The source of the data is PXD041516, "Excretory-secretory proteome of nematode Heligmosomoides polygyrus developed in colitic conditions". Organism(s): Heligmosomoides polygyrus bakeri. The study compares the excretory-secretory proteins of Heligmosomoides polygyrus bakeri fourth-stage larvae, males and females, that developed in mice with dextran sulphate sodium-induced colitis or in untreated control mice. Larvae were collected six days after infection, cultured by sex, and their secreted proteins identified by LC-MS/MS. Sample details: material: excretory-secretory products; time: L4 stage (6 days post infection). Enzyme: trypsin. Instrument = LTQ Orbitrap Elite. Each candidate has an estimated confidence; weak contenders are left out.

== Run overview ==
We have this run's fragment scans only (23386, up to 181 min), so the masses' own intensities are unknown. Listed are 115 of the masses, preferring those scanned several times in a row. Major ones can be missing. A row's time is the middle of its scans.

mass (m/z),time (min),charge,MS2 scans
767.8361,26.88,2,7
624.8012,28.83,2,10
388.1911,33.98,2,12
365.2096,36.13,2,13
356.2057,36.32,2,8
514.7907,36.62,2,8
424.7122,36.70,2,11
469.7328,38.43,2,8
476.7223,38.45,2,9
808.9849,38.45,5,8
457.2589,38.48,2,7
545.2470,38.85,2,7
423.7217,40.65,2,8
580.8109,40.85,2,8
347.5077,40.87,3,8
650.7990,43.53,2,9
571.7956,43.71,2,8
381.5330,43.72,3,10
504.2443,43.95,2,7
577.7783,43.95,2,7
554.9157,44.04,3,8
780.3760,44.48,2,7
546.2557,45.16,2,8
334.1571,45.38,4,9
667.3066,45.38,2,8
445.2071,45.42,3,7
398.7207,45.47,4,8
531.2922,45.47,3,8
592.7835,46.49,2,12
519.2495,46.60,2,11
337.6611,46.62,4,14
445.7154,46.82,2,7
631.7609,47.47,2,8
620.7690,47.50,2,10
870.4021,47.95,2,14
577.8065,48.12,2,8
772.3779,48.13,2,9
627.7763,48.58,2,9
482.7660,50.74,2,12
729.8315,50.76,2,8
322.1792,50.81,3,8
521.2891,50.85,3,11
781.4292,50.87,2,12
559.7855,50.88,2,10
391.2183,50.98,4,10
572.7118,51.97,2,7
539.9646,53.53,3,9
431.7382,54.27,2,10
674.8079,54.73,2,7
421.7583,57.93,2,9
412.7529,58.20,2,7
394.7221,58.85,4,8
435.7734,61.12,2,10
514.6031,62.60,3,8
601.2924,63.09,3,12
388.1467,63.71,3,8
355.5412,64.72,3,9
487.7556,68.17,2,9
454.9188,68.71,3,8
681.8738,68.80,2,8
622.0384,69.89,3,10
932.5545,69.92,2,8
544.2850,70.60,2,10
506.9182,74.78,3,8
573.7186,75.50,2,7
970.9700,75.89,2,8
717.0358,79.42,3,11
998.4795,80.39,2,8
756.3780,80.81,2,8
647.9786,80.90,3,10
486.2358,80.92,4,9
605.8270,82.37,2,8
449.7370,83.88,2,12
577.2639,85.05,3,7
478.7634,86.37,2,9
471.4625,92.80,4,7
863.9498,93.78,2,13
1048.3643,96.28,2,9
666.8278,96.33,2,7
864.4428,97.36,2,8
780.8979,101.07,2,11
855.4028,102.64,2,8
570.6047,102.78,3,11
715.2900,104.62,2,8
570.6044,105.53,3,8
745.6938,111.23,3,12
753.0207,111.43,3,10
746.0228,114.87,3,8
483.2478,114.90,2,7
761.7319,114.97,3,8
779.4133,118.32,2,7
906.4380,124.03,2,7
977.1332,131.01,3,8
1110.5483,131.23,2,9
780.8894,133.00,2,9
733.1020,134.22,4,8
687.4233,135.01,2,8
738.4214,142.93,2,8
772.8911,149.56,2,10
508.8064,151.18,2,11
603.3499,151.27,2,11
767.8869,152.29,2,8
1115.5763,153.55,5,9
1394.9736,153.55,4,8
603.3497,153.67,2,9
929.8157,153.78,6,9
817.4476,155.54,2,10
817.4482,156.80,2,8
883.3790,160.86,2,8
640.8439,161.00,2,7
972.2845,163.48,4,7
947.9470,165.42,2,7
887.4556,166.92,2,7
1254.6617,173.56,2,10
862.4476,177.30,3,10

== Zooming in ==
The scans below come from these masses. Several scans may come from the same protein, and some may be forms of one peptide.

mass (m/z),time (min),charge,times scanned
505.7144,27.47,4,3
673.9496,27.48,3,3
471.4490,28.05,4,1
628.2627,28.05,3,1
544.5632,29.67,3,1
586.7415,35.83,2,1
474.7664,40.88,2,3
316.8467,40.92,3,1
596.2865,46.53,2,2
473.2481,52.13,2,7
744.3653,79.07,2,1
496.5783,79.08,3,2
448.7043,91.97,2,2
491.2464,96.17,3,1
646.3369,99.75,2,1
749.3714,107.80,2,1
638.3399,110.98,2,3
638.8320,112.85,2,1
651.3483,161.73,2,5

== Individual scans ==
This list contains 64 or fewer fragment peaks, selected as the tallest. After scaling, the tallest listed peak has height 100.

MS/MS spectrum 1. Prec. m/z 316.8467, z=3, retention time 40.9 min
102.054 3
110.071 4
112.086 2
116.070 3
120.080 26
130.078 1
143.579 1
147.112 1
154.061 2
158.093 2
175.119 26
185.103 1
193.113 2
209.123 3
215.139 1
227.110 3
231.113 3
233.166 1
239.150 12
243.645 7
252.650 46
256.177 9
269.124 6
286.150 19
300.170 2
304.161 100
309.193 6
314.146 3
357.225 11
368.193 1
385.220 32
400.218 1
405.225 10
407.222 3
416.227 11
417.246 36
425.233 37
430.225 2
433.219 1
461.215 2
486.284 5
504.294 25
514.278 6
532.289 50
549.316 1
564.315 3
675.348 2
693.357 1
Ions assigned: 175.119 y1 +R; 304.161 y2 +E; 417.246 y3 +I; 564.315 y4 +F; 693.357 y5 +E; 425.233 y6^2+ +R; 256.177 b2 +VR; 385.220 b3 +E; 193.113 b3^2+; 532.289 b4 +F; 158.093 y1-17; 286.150 y2-18; 143.579 y2-18^2+; 400.218 y3-17; 675.348 y5-18; 416.227 y6-18^2+; 239.150 b2-17; 120.080 b2-17^2+; 368.193 b3-17; 514.278 b4-18; 357.225 a3; 504.294 a4; 433.219 int. REF; 102.054 Imm-E; 112.086 Imm-R-17
Putative peptide: VREFIER
Confidence: near certain, 99%
Source protein: F-BAR domain-containing protein (HPBE_LOCUS9834, A0A3P7ZEG5)

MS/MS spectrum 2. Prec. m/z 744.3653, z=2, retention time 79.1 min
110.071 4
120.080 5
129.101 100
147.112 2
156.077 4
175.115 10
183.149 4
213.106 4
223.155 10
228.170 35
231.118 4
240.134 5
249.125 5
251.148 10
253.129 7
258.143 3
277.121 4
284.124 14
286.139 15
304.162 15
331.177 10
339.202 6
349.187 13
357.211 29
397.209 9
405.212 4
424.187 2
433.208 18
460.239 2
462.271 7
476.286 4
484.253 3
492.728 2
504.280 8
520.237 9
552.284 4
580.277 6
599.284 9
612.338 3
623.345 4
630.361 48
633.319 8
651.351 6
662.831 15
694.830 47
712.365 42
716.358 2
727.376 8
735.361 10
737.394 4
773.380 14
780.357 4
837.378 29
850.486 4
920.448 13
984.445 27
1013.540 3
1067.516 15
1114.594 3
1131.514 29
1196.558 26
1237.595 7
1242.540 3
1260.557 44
Ions assigned: 304.162 y2 +ER; 433.208 y3 +E; 520.237 y4 +S; 633.319 y5 +L; 780.357 y6 +M(ox); 837.378 y7 +G; 984.445 y8 +F; 492.728 y8^2+; 1131.514 y9 +F; 1260.557 y10 +E; 694.830 y11^2+ +K; 228.170 b2 +VK; 357.211 b3 +E; 504.280 b4 +F; 651.351 b5 +F; 716.358 y6-64; 773.380 y7-64; 920.448 y8-64; 1067.516 y9-64; 1196.558 y10-64; 1242.540 y10-18; 662.831 y11-64^2+; 339.202 b3-18; 476.286 a4; 712.365 parent-64^2+; 735.361 parent-18^2+; 240.134 int. KE-18; 258.143 int. KE; 405.212 int. KEF; 424.187 int. EFF; 552.284 int. KEFF; 120.080 Imm-F
Putative peptide: VKEFFGM(ox)LSEER
Confidence: near certain, 99%
Source protein: F-BAR domain-containing protein (HPBE_LOCUS9834, A0A3P7ZEG5)

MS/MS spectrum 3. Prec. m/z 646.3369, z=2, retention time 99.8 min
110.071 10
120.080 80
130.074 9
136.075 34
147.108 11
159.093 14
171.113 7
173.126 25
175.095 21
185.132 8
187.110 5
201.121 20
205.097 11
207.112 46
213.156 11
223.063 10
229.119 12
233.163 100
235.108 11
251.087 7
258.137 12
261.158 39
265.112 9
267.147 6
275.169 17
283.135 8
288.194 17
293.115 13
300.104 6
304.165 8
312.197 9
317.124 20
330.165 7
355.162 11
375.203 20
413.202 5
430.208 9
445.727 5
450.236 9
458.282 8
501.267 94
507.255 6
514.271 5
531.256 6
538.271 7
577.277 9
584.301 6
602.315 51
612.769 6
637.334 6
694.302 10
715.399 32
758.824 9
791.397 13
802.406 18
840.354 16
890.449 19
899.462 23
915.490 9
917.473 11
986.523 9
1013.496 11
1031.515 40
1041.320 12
Ions assigned: 275.169 y2 +QK; 501.267 y4 +PE; 602.315 y5 +T; 715.399 y6 +L; 917.473 y7 +W(ox); 1031.515 y8 +N; 261.158 b2 +FL; 375.203 b3 +N; 577.277 b4 +W(ox); 584.301 y5-18; 899.462 y7-18; 450.236 y7-18^2+; 1013.496 y8-18; 507.255 y8-18^2+; 233.163 a2; 637.334 parent-18^2+; 317.124 int. NW(ox); 355.162 int. PEQ; 430.208 int. LNW(ox); 531.256 int. NW(ox)LT; 120.080 Imm-F; 159.093 Imm-W
Putative peptide: FLNW(ox)LTPEQK
Confidence: very likely, 90%
Source protein: F-BAR domain-containing protein (HPBE_LOCUS9834, A0A3P7ZEG5)

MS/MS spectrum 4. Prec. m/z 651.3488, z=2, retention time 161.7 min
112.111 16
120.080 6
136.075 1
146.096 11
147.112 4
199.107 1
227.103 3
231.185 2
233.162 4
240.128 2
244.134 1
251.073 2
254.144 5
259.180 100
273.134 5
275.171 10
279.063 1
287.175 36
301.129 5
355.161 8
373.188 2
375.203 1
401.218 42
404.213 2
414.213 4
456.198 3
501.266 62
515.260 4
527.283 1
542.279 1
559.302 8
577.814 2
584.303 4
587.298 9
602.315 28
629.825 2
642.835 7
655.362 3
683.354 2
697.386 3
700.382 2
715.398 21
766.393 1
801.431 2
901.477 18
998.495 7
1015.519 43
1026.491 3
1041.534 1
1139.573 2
Compared with scan 3, this peptide measures about 10.02 Da heavier. Shared peaks include scan 3's y2, y4, y5 and y6. Moved by the same mass: that scan's b4 to 587.298.
Ions assigned: 147.112 y1 +K; 275.171 y2 +Q; 404.213 y3 +E; 501.266 y4 +P; 602.315 y5 +T; 715.398 y6 +L; 901.477 y7 +W; 1015.519 y8 +N; 287.175 b2 +(+26)-FL; 401.218 b3 +N; 587.298 b4 +W; 700.382 b5 +L; 801.431 b6 +T; 584.303 y5-18; 697.386 y6-18; 998.495 y8-17; 683.354 b5-17; 146.096 a1; 259.180 a2; 559.302 a4; 642.835 parent-17^2+; 199.107 int. TP; 227.103 int. PE; 273.134 int. NW-28; 301.129 int. NW; 355.161 int. PEQ; 414.213 int. LNW; 515.260 int. NWLT; 120.080 Imm-F
Putative peptide: (+26)-FLNWLTPEQK
Confidence: likely, 70%
Source protein: F-BAR domain-containing protein (HPBE_LOCUS9834, A0A3P7ZEG5), if the peptide is right

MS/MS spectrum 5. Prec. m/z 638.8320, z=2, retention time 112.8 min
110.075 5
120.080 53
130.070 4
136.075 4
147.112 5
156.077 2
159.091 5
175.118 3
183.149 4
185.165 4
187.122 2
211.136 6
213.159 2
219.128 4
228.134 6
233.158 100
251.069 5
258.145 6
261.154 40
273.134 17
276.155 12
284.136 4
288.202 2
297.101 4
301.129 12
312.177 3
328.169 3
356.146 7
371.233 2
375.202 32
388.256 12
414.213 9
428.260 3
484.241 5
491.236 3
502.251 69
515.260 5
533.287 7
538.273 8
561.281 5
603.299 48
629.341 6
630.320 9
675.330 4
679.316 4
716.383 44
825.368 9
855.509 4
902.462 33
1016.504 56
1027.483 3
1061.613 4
Against scan 3, this peptide measures about 15.01 Da lighter. Recurring here: that scan's b3. Moved by the same mass: scan 3's y7 to 902.462, y8 to 1016.504.
Ions assigned: 147.112 y1 +K; 276.155 y2 +Q(deam); 502.251 y4 +PE; 603.299 y5 +T; 716.383 y6 +L; 902.462 y7 +W; 1016.504 y8 +N; 375.202 b3 +FLN; 561.281 b4 +W; 258.145 y2-18; 484.241 y4-18; 533.287 a4; 630.320 parent-17^2+; 228.134 int. LN; 273.134 int. NW-28; 301.129 int. NW; 356.146 int. PEQ(deam); 414.213 int. LNW; 515.260 int. NWLT; 120.080 Imm-F; 159.091 Imm-W
Putative peptide: FLNWLTPEQ(deam)K
Confidence: near certain, 99%
Source protein: F-BAR domain-containing protein (HPBE_LOCUS9834, A0A3P7ZEG5)

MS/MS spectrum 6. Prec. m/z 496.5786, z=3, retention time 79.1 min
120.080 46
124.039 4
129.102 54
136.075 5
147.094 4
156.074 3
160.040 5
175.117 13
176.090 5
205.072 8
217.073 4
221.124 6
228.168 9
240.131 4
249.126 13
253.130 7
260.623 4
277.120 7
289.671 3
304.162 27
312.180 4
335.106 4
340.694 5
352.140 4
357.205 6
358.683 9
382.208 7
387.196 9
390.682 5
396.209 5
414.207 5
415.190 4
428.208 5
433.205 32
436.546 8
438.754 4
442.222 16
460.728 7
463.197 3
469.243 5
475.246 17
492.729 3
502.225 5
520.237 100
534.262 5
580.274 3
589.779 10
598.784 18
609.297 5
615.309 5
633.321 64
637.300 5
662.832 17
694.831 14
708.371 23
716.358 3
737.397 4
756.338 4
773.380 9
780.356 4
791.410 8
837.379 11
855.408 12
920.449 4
The same neutral mass as scan 2, at another charge and at about the same time. The peaks in common include that scan's y2, y3, y4, y5, y6, y7, y8^2+ and y11^2+.
Ions assigned: 175.117 y1 +R; 304.162 y2 +E; 433.205 y3 +E; 520.237 y4 +S; 260.623 y4^2+; 633.321 y5 +L; 780.356 y6 +M(ox); 390.682 y6^2+; 837.379 y7 +G; 492.729 y8^2+ +F; 694.831 y11^2+ +KEF; 228.168 b2 +VK; 708.371 b6; 855.408 b7 +M(ox); 428.208 b7^2+; 415.190 y3-18; 502.225 y4-18; 615.309 y5-18; 716.358 y6-64; 358.683 y6-64^2+; 773.380 y7-64; 920.449 y8-64; 460.728 y8-64^2+; 662.832 y11-64^2+; 791.410 b7-64; 475.246 parent-64^3+; 249.126 int. EF-28; 277.120 int. EF; 120.080 Imm-F
Putative peptide: VKEFFGM(ox)LSEER
Confidence: near certain, 99%
Source protein: F-BAR domain-containing protein (HPBE_LOCUS9834, A0A3P7ZEG5)

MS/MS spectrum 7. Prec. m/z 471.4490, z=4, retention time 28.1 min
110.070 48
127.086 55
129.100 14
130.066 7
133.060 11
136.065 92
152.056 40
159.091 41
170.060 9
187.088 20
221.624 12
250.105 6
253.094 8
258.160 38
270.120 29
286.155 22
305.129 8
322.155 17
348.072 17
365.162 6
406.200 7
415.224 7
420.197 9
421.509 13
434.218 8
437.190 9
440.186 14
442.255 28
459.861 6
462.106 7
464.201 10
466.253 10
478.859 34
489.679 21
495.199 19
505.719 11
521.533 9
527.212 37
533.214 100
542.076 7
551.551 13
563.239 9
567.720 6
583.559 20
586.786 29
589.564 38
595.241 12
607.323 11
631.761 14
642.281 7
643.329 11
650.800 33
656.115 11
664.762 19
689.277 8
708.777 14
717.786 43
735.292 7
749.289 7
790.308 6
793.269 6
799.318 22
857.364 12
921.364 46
Ions assigned: 133.060 y1 +N; 270.120 y2 +H; 464.201 y4 +GH; 365.162 y6^2+ +HQ; 437.190 y8^2+ +SG; 631.761 y11^2+ +HDH; 421.509 y11^3+; 689.277 y12^2+ +D; 717.786 y13^2+ +G; 478.859 y13^3+; 799.318 y14^2+ +Y; 533.214 y14^3+; 595.241 y15^3+ +W; 286.155 b2 +VW; 253.094 y2-17; 708.777 y13-18^2+; 790.308 y14-18^2+; 258.160 a2; 110.070 Imm-H; 159.091 Imm-W
Putative peptide: VWYGDHDHSGHQGHHN
Confidence: near certain, 99%
Source protein: F-BAR domain-containing protein (HPBE_LOCUS9834, A0A3P7ZEG5)

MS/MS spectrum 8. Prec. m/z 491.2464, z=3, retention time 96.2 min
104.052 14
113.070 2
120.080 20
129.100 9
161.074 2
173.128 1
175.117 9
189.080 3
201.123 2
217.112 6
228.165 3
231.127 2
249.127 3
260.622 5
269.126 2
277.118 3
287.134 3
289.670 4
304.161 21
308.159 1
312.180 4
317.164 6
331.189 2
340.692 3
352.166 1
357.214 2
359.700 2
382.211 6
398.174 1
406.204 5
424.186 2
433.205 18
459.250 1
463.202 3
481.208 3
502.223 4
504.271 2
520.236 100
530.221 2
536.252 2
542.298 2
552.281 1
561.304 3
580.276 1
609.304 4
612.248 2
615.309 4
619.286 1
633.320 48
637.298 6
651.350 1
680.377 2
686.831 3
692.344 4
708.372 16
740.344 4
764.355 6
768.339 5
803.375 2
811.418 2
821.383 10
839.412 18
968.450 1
Against scan 6, this peptide measures about 16.00 Da lighter. Recurring here: that scan's b6, y1, y2, y3, y4, y4^2+ and y5. Moved by the same mass, divided by the ion's charge: that scan's b7 to 839.412, y6 to 764.355, y7 to 821.383, y11^2+ to 686.831.
Ions assigned: 175.117 y1 +R; 304.161 y2 +E; 433.205 y3 +E; 520.236 y4 +S; 260.622 y4^2+; 633.320 y5 +L; 317.164 y5^2+; 764.355 y6 +M; 821.383 y7 +G; 968.450 y8 +F; 686.831 y11^2+ +KEF; 357.214 b3 +VKE; 651.350 b5 +FF; 708.372 b6 +G; 839.412 b7 +M; 287.134 y2-17; 502.223 y4-18; 615.309 y5-18; 308.159 y5-18^2+; 803.375 y7-18; 680.377 a6; 811.418 a7; 173.128 int. LS-28; 201.123 int. LS; 277.118 int. EF; 352.166 int. FFG; 424.186 int. EFF; 481.208 int. EFFG; 552.281 int. KEFF; 104.052 Imm-M; 120.080 Imm-F
Putative peptide: VKEFFGMLSEER
Confidence: near certain, 99%
Source protein: F-BAR domain-containing protein (HPBE_LOCUS9834, A0A3P7ZEG5)

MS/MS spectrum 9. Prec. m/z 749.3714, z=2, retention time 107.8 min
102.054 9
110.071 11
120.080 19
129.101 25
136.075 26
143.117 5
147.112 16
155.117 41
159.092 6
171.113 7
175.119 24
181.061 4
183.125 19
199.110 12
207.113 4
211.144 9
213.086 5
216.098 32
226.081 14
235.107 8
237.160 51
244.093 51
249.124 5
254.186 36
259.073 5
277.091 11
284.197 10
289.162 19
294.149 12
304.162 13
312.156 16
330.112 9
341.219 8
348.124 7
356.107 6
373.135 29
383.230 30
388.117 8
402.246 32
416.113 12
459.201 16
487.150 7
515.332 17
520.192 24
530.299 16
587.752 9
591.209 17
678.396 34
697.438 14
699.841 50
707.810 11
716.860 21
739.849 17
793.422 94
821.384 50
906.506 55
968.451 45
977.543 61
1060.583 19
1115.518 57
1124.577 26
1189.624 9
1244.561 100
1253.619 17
Relative to scan 8, the neutral mass is about 26.01 Da heavier. Shared peaks include scan 8's y1, y2, y7 and y8. Moved by the same mass: scan 8's b3 to 383.230.
Ions assigned: 175.119 y1 +R; 304.162 y2 +E; 821.384 y7; 968.451 y8 +F; 1115.518 y9 +F; 1244.561 y10 +E; 254.186 b2 +(+26)-VK; 383.230 b3 +E; 530.299 b4 +F; 237.160 b2-17; 102.054 Imm-E; 120.080 Imm-F
Putative peptide: (+26)-VKEFFGMLSEER
Confidence: likely, 65%
Source protein: F-BAR domain-containing protein (HPBE_LOCUS9834, A0A3P7ZEG5), if the peptide is right

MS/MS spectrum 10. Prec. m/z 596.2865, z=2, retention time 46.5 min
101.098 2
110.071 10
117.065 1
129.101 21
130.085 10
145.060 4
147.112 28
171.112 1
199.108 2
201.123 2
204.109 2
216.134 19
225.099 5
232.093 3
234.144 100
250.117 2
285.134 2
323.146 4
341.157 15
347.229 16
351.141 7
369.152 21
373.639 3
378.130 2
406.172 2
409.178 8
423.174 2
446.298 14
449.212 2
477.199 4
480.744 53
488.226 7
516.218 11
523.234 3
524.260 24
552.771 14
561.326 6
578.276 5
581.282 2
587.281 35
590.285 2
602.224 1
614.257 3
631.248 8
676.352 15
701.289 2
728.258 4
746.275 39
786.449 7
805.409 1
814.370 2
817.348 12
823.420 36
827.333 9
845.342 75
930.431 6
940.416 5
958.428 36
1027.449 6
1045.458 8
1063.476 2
Ions assigned: 147.112 y1 +K; 234.144 y2 +S; 347.229 y3 +I; 446.298 y4 +V; 561.326 y5 +D; 676.352 y6 +D; 823.420 y7 +F; 480.744 y8^2+ +H; 524.260 y9^2+ +S; 552.771 y10^2+ +G; 145.060 b2 +SG; 232.093 b3 +S; 369.152 b4 +H; 516.218 b5 +F; 631.248 b6 +D; 746.275 b7 +D; 373.639 b7^2+; 845.342 b8 +V; 423.174 b8^2+; 958.428 b9 +I; 1045.458 b10 +S; 523.234 b10^2+; 129.101 y1-18; 130.085 y1-17; 216.134 y2-18; 805.409 y7-18; 351.141 b4-18; 728.258 b7-18; 827.333 b8-18; 940.416 b9-18; 1027.449 b10-18; 117.065 a2; 341.157 a4; 488.226 a5; 817.348 a8; 930.431 a9; 587.281 parent-18^2+; 201.123 int. IS; 225.099 int. SH; 285.134 int. HF; 378.130 int. FDD; 477.199 int. FDDV; 110.071 Imm-H
Putative peptide: SGSHFDDVISK
Confidence: near certain, 99%
Source protein: F-BAR domain-containing protein (HPBE_LOCUS9834, A0A3P7ZEG5)

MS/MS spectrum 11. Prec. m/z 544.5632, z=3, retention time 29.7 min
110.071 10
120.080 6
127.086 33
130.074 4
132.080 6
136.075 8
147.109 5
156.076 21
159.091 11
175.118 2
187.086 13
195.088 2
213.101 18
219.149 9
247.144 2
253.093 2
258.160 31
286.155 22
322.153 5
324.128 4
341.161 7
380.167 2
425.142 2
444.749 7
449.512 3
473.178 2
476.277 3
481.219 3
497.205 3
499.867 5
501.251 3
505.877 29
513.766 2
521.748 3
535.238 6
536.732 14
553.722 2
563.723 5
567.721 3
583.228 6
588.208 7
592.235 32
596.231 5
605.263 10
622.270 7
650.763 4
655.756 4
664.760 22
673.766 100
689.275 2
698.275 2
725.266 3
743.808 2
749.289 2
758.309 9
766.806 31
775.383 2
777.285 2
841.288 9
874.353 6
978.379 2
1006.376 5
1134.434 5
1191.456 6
Compared with scan 7, the neutral mass is about 251.10 Da lighter. Shared peaks include that scan's b2. Moved by the same mass, divided by the ion's charge: that scan's y4 to 213.101 (y2 here), y12^2+ to 563.723 (y10^2+ here), y13^2+ to 592.235 (y11^2+ here), y14^2+ to 673.766 (y12^2+ here), y14^3+ to 449.512 (y12^3+ here).
Ions assigned: 156.076 y1 +H; 213.101 y2 +G; 341.161 y3 +Q; 535.238 y5 +GH; 622.270 y6 +S; 380.167 y7^2+ +H; 874.353 y8 +D; 563.723 y10^2+ +DH; 592.235 y11^2+ +G; 673.766 y12^2+ +Y; 449.512 y12^3+; 766.806 y13^2+ +W; 286.155 b2 +VW; 195.088 y2-18; 324.128 y3-17; 497.205 y9-18^2+; 583.228 y11-18^2+; 664.760 y12-18^2+; 258.160 a2; 253.093 int. DH; 425.142 int. GDHD; 473.178 int. YGDH; 110.071 Imm-H; 136.075 Imm-Y; 159.091 Imm-W
Putative peptide: VWYGDHDHSGHQGH
Confidence: near certain, 99%
Source protein: F-BAR domain-containing protein (HPBE_LOCUS9834, A0A3P7ZEG5)

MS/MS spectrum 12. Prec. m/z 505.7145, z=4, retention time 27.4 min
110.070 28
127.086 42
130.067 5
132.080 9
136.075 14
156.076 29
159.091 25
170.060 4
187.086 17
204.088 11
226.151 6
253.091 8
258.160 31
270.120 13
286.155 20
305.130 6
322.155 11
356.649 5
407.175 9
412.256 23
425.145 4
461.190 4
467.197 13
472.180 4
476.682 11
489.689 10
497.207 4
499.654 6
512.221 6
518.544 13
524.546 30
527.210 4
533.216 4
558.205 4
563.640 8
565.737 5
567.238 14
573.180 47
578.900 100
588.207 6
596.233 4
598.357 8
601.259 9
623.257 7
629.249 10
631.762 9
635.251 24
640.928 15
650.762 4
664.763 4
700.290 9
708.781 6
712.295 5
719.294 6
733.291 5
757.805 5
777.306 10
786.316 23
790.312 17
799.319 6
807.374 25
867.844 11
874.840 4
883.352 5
Compared with scan 7, this peptide measures about 137.06 Da heavier. Recurring here: that scan's b2. Moved by the same mass, divided by the ion's charge: scan 7's y1 to 270.120 (y2 here), y2 to 407.175 (y3 here), y4 to 601.259 (y5 here), y11^2+ to 700.290 (y12^2+ here), y11^3+ to 467.197 (y12^3+ here).
Ions assigned: 156.076 y1 +H; 270.120 y2 +N; 407.175 y3 +H; 601.259 y5 +GH; 631.762 y11^2+; 700.290 y12^2+ +H; 467.197 y12^3+; 757.805 y13^2+ +D; 786.316 y14^2+ +G; 524.546 y14^3+; 867.844 y15^2+ +Y; 578.900 y15^3+; 640.928 y16^3+ +W; 286.155 b2 +VW; 253.091 y2-17; 527.210 y4-17; 712.295 y6-17; 356.649 y6-17^2+; 497.207 y9-17^2+; 565.737 y10-17^2+; 777.306 y14-18^2+; 258.160 a2; 425.145 int. GDHD; 110.070 Imm-H; 136.075 Imm-Y; 159.091 Imm-W
Putative peptide: VWYGDHDHSGHQGHHNH
Confidence: near certain, 99%
Source protein: F-BAR domain-containing protein (HPBE_LOCUS9834, A0A3P7ZEG5)

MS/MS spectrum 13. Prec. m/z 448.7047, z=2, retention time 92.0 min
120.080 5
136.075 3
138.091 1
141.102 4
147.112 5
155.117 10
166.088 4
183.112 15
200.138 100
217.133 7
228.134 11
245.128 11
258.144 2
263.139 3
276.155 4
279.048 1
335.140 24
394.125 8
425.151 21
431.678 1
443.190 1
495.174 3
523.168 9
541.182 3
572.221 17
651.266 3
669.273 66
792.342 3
Ions assigned: 147.112 y1 +K; 276.155 y2 +E; 425.151 y3 +C(mmts); 572.221 y4 +F; 669.273 y5 +P; 335.140 y5^2+; 228.134 b2 +NL; 258.144 y2-18; 651.266 y5-18; 200.138 a2; 217.133 int. PF-28; 245.128 int. PF; 279.048 int. C(mmts)E; 394.125 int. PFC(mmts); 523.168 int. PFC(mmts)E; 120.080 Imm-F
Putative peptide: NLPFC(mmts)EK
Confidence: near certain, 99%
Source protein: F-BAR domain-containing protein (HPBE_LOCUS9834, A0A3P7ZEG5)

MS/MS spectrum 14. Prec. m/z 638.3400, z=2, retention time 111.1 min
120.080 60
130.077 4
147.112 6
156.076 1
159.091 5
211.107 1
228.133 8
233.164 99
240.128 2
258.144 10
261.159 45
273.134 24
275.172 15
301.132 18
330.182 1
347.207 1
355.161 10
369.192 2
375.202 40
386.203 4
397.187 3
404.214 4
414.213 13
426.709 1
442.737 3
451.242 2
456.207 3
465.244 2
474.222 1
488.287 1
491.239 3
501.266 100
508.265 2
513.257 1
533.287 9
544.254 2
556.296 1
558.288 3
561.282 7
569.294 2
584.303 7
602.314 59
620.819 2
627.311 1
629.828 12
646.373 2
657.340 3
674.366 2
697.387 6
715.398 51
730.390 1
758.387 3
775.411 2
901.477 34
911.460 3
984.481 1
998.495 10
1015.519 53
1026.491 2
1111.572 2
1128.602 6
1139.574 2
Compared with scan 5, this peptide measures about 0.98 Da lighter. Shared peaks include that scan's b3, b4 and y1. Shifted by that mass: scan 5's y2 to 275.172, y4 to 501.266, y5 to 602.314, y6 to 715.398, y7 to 901.477.
Ions assigned: 147.112 y1 +K; 275.172 y2 +Q; 404.214 y3 +E; 501.266 y4 +P; 602.314 y5 +T; 715.398 y6 +L; 901.477 y7 +W; 451.242 y7^2+; 1015.519 y8 +N; 508.265 y8^2+; 1128.602 y9 +L; 261.159 b2 +FL; 375.202 b3 +N; 561.282 b4 +W; 674.366 b5 +L; 775.411 b6 +T; 258.144 y2-17; 386.203 y3-18; 584.303 y5-18; 697.387 y6-18; 998.495 y8-17; 556.296 y9-17^2+; 544.254 b4-17; 657.340 b5-17; 758.387 b6-17; 984.481 b8-17; 233.164 a2; 347.207 a3; 533.287 a4; 646.373 a5; 629.828 parent-17^2+; 228.133 int. LN; 273.134 int. NW-28; 301.132 int. NW; 355.161 int. PEQ; 414.213 int. LNW; 456.207 int. TPEQ; 120.080 Imm-F; 159.091 Imm-W
Putative peptide: FLNWLTPEQK
Confidence: near certain, 99%
Source protein: F-BAR domain-containing protein (HPBE_LOCUS9834, A0A3P7ZEG5)

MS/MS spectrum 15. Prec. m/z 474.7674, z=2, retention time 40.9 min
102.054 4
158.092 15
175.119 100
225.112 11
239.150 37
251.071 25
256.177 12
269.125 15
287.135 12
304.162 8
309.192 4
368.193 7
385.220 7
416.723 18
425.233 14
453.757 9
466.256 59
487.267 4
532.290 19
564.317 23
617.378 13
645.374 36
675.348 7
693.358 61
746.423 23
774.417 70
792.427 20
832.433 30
Same neutral mass as scan 1, at another charge and at about the same time. The peaks in common include scan 1's b2, b3, b4, y1, y2, y4, y5 and y6^2+.
Ions assigned: 175.119 y1 +R; 304.162 y2 +E; 564.317 y4 +FI; 693.358 y5 +E; 425.233 y6^2+ +R; 256.177 b2 +VR; 385.220 b3 +E; 532.290 b4 +F; 645.374 b5 +I; 774.417 b6 +E; 158.092 y1-17; 287.135 y2-17; 675.348 y5-18; 832.433 y6-17; 416.723 y6-17^2+; 239.150 b2-17; 368.193 b3-17; 617.378 a5; 746.423 a6; 466.256 parent-17^2+; 102.054 Imm-E
Putative peptide: VREFIER
Confidence: near certain, 99%
Source protein: F-BAR domain-containing protein (HPBE_LOCUS9834, A0A3P7ZEG5)

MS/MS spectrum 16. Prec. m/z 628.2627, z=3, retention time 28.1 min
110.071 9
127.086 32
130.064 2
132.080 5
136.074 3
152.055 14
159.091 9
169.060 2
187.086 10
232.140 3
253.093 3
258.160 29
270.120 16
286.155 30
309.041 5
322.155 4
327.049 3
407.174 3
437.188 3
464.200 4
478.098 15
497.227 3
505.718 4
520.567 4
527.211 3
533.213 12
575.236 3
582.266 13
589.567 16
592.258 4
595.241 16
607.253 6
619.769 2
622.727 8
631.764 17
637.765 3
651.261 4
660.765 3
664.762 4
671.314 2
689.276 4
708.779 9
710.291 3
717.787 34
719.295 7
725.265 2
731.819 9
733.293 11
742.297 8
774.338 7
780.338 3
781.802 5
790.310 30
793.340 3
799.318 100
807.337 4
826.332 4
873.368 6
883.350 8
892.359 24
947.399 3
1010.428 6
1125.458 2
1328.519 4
Same neutral mass as scan 7, in a different charge state and at about the same time. Shared peaks include that scan's y2, y4, y11^2+, y12^2+, y13^2+, y14^2+, y14^3+ and y15^3+.
Ions assigned: 270.120 y2 +HN; 407.174 y3 +H; 464.200 y4 +G; 592.258 y5 +Q; 1125.458 y10; 631.764 y11^2+ +H; 689.276 y12^2+ +D; 717.787 y13^2+ +G; 799.318 y14^2+ +Y; 533.213 y14^3+; 892.359 y15^2+ +W; 595.241 y15^3+; 286.155 b2 +VW; 710.291 b12^2+; 807.337 b14^2+ +GH; 253.093 y2-17; 575.236 y5-17; 708.779 y13-18^2+; 790.310 y14-18^2+; 883.350 y15-18^2+; 258.160 a2; 110.071 Imm-H; 136.074 Imm-Y; 159.091 Imm-W
Putative peptide: VWYGDHDHSGHQGHHN
Confidence: near certain, 99%
Source protein: F-BAR domain-containing protein (HPBE_LOCUS9834, A0A3P7ZEG5)

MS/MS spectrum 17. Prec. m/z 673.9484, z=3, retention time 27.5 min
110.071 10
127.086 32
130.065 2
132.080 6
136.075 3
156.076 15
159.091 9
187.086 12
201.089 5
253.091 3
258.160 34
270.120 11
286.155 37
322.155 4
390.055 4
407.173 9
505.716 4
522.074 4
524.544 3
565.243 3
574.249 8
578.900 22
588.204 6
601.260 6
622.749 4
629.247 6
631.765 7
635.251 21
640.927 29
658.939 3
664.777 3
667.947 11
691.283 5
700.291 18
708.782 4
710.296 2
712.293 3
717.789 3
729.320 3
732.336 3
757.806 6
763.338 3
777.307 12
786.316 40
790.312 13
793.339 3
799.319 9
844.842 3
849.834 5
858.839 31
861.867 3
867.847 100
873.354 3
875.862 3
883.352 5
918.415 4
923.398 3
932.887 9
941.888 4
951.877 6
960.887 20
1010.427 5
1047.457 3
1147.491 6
Same neutral mass as scan 12, at another charge and at about the same time. Shared peaks include that scan's y11^2+, y12^2+, y13^2+, y14^2+, y14^3+, y15^2+, y15^3+ and y16^3+.
Ions assigned: 156.076 y1 +H; 270.120 y2 +N; 601.260 y5 +GHH; 729.320 y6 +Q; 923.398 y8 +GH; 1147.491 y10 +HS; 574.249 y10^2+; 631.765 y11^2+ +D; 700.291 y12^2+ +H; 757.806 y13^2+ +D; 786.316 y14^2+ +G; 524.544 y14^3+; 867.847 y15^2+ +Y; 578.900 y15^3+; 960.887 y16^2+ +W; 640.927 y16^3+; 286.155 b2 +VW; 873.354 b7; 710.296 b12^2+; 875.862 b15^2+ +GHH; 932.887 b16^2+ +N; 253.091 y2-17; 712.293 y6-17; 565.243 y10-18^2+; 691.283 y12-18^2+; 777.307 y14-18^2+; 858.839 y15-18^2+; 951.877 y16-18^2+; 258.160 a2; 667.947 parent-18^3+; 1010.427 parent^2+; 407.173 int. WYG; 110.071 Imm-H; 136.075 Imm-Y; 159.091 Imm-W
Putative peptide: VWYGDHDHSGHQGHHNH
Confidence: near certain, 99%
Source protein: F-BAR domain-containing protein (HPBE_LOCUS9834, A0A3P7ZEG5)

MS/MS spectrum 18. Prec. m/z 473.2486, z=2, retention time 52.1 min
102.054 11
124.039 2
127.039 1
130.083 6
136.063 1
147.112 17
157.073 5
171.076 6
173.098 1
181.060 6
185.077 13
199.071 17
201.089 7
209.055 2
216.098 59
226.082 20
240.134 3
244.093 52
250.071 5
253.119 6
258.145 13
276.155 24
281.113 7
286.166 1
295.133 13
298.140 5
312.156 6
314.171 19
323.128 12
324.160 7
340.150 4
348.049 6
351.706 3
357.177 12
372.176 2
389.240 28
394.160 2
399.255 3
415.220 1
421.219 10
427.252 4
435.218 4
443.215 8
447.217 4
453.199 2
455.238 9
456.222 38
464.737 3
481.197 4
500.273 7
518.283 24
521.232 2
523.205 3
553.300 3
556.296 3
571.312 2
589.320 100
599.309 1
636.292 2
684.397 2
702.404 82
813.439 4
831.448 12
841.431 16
Ions assigned: 147.112 y1 +K; 276.155 y2 +E; 389.240 y3 +I; 518.283 y4 +E; 589.320 y5 +A; 702.404 y6 +L; 351.706 y6^2+; 831.448 y7 +E; 244.093 b2 +NE; 357.177 b3 +L; 258.145 y2-18; 500.273 y4-18; 571.312 y5-18; 684.397 y6-18; 813.439 y7-18; 226.082 b2-18; 340.150 b3-17; 216.098 a2; 464.737 parent-17^2+; 201.089 int. AE; 314.171 int. ELA; 372.176 int. EIE; 427.252 int. LAEI; 443.215 int. ELAE; 102.054 Imm-E
Putative peptide: NELAEIEK
Confidence: near certain, 99%
Source protein: F-BAR domain-containing protein (HPBE_LOCUS9834, A0A3P7ZEG5)

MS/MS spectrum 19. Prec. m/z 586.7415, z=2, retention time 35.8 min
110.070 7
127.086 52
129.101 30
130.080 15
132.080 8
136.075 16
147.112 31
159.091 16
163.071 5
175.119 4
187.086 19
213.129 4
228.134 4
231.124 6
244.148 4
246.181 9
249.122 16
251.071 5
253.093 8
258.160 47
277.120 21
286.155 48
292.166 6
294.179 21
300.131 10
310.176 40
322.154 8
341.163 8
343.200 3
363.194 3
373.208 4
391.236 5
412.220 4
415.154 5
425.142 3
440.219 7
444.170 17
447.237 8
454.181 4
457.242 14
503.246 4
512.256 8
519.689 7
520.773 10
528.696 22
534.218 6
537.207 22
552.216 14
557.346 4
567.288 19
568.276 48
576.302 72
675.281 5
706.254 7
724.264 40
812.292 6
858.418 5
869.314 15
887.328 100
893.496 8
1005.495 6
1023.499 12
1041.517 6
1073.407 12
Against scan 11, this peptide measures about 459.20 Da lighter. Shared peaks include that scan's b2. Shifted by that mass, divided by the ion's charge: scan 11's y6 to 163.071 (y2 here), y8 to 415.154 (y4 here), y12^2+ to 444.170 (y8^2+ here), y13^2+ to 537.207 (y9^2+ here).
Ions assigned: 163.071 y2 +SG; 300.131 y3 +H; 415.154 y4 +D; 552.216 y5 +H; 724.264 y7 +GD; 887.328 y8 +Y; 444.170 y8^2+; 1073.407 y9 +W; 537.207 y9^2+; 286.155 b2 +VW; 706.254 y7-18; 869.314 y8-18; 258.160 a2; 425.142 int. GDHD; 110.070 Imm-H; 136.075 Imm-Y; 159.091 Imm-W
Putative peptide: VWYGDHDHSG
Confidence: near certain, 99%
Source protein: F-BAR domain-containing protein (HPBE_LOCUS9834, A0A3P7ZEG5)

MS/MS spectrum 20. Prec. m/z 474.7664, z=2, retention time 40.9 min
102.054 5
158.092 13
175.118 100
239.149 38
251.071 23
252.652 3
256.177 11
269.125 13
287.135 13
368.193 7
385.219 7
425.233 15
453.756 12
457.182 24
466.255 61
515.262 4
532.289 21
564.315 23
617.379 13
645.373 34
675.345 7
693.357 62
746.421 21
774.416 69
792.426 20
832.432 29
Same neutral mass as scan 1, at another charge and at about the same time. Recurring here: scan 1's b2, b3, b4, y1, y4, y5 and y6^2+.
Ions assigned: 175.118 y1 +R; 564.315 y4 +FIE; 693.357 y5 +E; 425.233 y6^2+ +R; 256.177 b2 +VR; 385.219 b3 +E; 532.289 b4 +F; 645.373 b5 +I; 774.416 b6 +E; 158.092 y1-17; 287.135 y2-17; 675.345 y5-18; 832.432 y6-17; 239.149 b2-17; 368.193 b3-17; 515.262 b4-17; 617.379 a5; 746.421 a6; 466.255 parent-17^2+; 102.054 Imm-E
Putative peptide: VREFIER
Confidence: near certain, 99%
Source protein: F-BAR domain-containing protein (HPBE_LOCUS9834, A0A3P7ZEG5)

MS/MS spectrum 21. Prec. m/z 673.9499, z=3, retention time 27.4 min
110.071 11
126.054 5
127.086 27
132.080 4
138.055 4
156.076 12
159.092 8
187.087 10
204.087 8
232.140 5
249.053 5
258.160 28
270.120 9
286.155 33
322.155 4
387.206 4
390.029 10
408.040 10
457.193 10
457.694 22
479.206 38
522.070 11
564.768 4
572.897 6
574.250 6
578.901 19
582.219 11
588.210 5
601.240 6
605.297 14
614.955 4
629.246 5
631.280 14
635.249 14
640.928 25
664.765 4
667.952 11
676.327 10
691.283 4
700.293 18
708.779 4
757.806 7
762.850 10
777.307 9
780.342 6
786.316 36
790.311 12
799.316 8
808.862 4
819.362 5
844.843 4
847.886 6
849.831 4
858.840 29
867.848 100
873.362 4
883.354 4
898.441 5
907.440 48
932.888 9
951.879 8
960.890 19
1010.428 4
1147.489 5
Same neutral mass as scan 12, at another charge and at about the same time. Shared peaks include that scan's y1, y2, y12^2+, y13^2+, y14^2+, y15^2+, y15^3+ and y16^3+.
Ions assigned: 156.076 y1 +H; 270.120 y2 +N; 1147.489 y10; 574.250 y10^2+; 700.293 y12^2+ +HD; 757.806 y13^2+ +D; 786.316 y14^2+ +G; 867.848 y15^2+ +Y; 578.901 y15^3+; 960.890 y16^2+ +W; 640.928 y16^3+; 286.155 b2 +VW; 873.362 b7; 932.888 b16^2+; 691.283 y12-18^2+; 777.307 y14-18^2+; 858.840 y15-18^2+; 951.879 y16-18^2+; 258.160 a2; 667.952 parent-18^3+; 1010.428 parent^2+; 110.071 Imm-H; 159.092 Imm-W
Putative peptide: VWYGDHDHSGHQGHHNH
Confidence: near certain, 99%
Source protein: F-BAR domain-containing protein (HPBE_LOCUS9834, A0A3P7ZEG5)

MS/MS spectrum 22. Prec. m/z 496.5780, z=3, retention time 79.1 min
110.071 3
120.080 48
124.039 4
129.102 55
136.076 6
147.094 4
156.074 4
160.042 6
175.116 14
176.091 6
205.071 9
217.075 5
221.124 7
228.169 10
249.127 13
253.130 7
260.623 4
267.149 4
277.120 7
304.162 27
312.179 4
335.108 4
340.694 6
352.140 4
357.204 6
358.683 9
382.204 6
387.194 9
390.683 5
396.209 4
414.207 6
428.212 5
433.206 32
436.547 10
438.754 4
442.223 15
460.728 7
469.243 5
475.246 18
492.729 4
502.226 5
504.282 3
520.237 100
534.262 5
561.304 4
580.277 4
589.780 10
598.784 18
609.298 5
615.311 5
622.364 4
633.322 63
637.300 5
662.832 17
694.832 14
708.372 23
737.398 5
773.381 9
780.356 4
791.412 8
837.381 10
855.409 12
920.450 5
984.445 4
The same precursor as scan 6 and at about the same time. Shared peaks include that scan's y4, y4^2+, y5, y6, y6^2+, y7, y8^2+ and y11^2+.
Ions assigned: 304.162 y2 +ER; 433.206 y3 +E; 520.237 y4 +S; 260.623 y4^2+; 633.322 y5 +L; 780.356 y6 +M(ox); 390.683 y6^2+; 837.381 y7 +G; 984.445 y8 +F; 492.729 y8^2+; 694.832 y11^2+ +KEF; 228.169 b2 +VK; 504.282 b4 +EF; 708.372 b6 +FG; 855.409 b7 +M(ox); 428.212 b7^2+; 502.226 y4-18; 615.311 y5-18; 358.683 y6-64^2+; 773.381 y7-64; 920.450 y8-64; 460.728 y8-64^2+; 662.832 y11-64^2+; 791.412 b7-64; 475.246 parent-64^3+; 277.120 int. EF; 120.080 Imm-F
Putative peptide: VKEFFGM(ox)LSEER
Confidence: near certain, 99%
Source protein: F-BAR domain-containing protein (HPBE_LOCUS9834, A0A3P7ZEG5)

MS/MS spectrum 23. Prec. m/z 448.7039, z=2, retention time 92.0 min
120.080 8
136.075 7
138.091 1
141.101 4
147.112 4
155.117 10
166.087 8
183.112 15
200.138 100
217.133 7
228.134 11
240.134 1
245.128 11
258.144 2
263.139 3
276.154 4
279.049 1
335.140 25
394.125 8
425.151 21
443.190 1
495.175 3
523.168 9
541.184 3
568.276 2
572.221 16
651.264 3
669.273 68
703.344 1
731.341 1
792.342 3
The same precursor as scan 13 and at about the same time. Shared peaks include scan 13's b2, y1, y2, y3, y4, y5 and y5^2+.
Ions assigned: 147.112 y1 +K; 276.154 y2 +E; 425.151 y3 +C(mmts); 572.221 y4 +F; 669.273 y5 +P; 335.140 y5^2+; 228.134 b2 +NL; 258.144 y2-18; 651.264 y5-18; 200.138 a2; 217.133 int. PF-28; 245.128 int. PF; 279.049 int. C(mmts)E; 394.125 int. PFC(mmts); 523.168 int. PFC(mmts)E; 120.080 Imm-F
Putative peptide: NLPFC(mmts)EK
Confidence: near certain, 99%
Source protein: F-BAR domain-containing protein (HPBE_LOCUS9834, A0A3P7ZEG5)

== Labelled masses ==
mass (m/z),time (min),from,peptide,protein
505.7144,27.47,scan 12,VWYGDHDHSGHQGHHNH,F-BAR domain-containing protein (A0A3P7ZEG5)
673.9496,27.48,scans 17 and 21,VWYGDHDHSGHQGHHNH,F-BAR domain-containing protein (A0A3P7ZEG5)
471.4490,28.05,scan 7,VWYGDHDHSGHQGHHN,F-BAR domain-containing protein (A0A3P7ZEG5)
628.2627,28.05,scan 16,VWYGDHDHSGHQGHHN,F-BAR domain-containing protein (A0A3P7ZEG5)
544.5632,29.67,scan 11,VWYGDHDHSGHQGH,F-BAR domain-containing protein (A0A3P7ZEG5)
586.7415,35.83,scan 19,VWYGDHDHSG,F-BAR domain-containing protein (A0A3P7ZEG5)
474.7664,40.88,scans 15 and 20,VREFIER,F-BAR domain-containing protein (A0A3P7ZEG5)
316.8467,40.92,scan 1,VREFIER,F-BAR domain-containing protein (A0A3P7ZEG5)
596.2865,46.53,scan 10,SGSHFDDVISK,F-BAR domain-containing protein (A0A3P7ZEG5)
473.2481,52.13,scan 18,NELAEIEK,F-BAR domain-containing protein (A0A3P7ZEG5)
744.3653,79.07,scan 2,VKEFFGM(ox)LSEER,F-BAR domain-containing protein (A0A3P7ZEG5)
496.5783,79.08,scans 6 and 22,VKEFFGM(ox)LSEER,F-BAR domain-containing protein (A0A3P7ZEG5)
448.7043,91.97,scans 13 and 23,NLPFC(mmts)EK,F-BAR domain-containing protein (A0A3P7ZEG5)
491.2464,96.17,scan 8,VKEFFGMLSEER,F-BAR domain-containing protein (A0A3P7ZEG5)
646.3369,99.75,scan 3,FLNW(ox)LTPEQK,F-BAR domain-containing protein (A0A3P7ZEG5)
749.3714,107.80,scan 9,(+26)-VKEFFGMLSEER (uncertain),"F-BAR domain-containing protein (A0A3P7ZEG5), if the peptide is right"
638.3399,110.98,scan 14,FLNWLTPEQK,F-BAR domain-containing protein (A0A3P7ZEG5)
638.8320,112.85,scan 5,FLNWLTPEQ(deam)K,F-BAR domain-containing protein (A0A3P7ZEG5)
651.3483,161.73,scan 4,(+26)-FLNWLTPEQK (uncertain),"F-BAR domain-containing protein (A0A3P7ZEG5), if the peptide is right"

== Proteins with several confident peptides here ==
- Scans 1, 2, 3, 5, 6, 7, 8, 10, 11, 12, 13, 14, 15, 16, 17, 18, 19, 20, 21, 22 and 23: 10 peptides of F-BAR domain-containing protein (HPBE_LOCUS9834, A0A3P7ZEG5). These scans cover residues 366-372, 384-407 and 425-465 of its 1629 residues. Scans 4 and 9 may belong here too.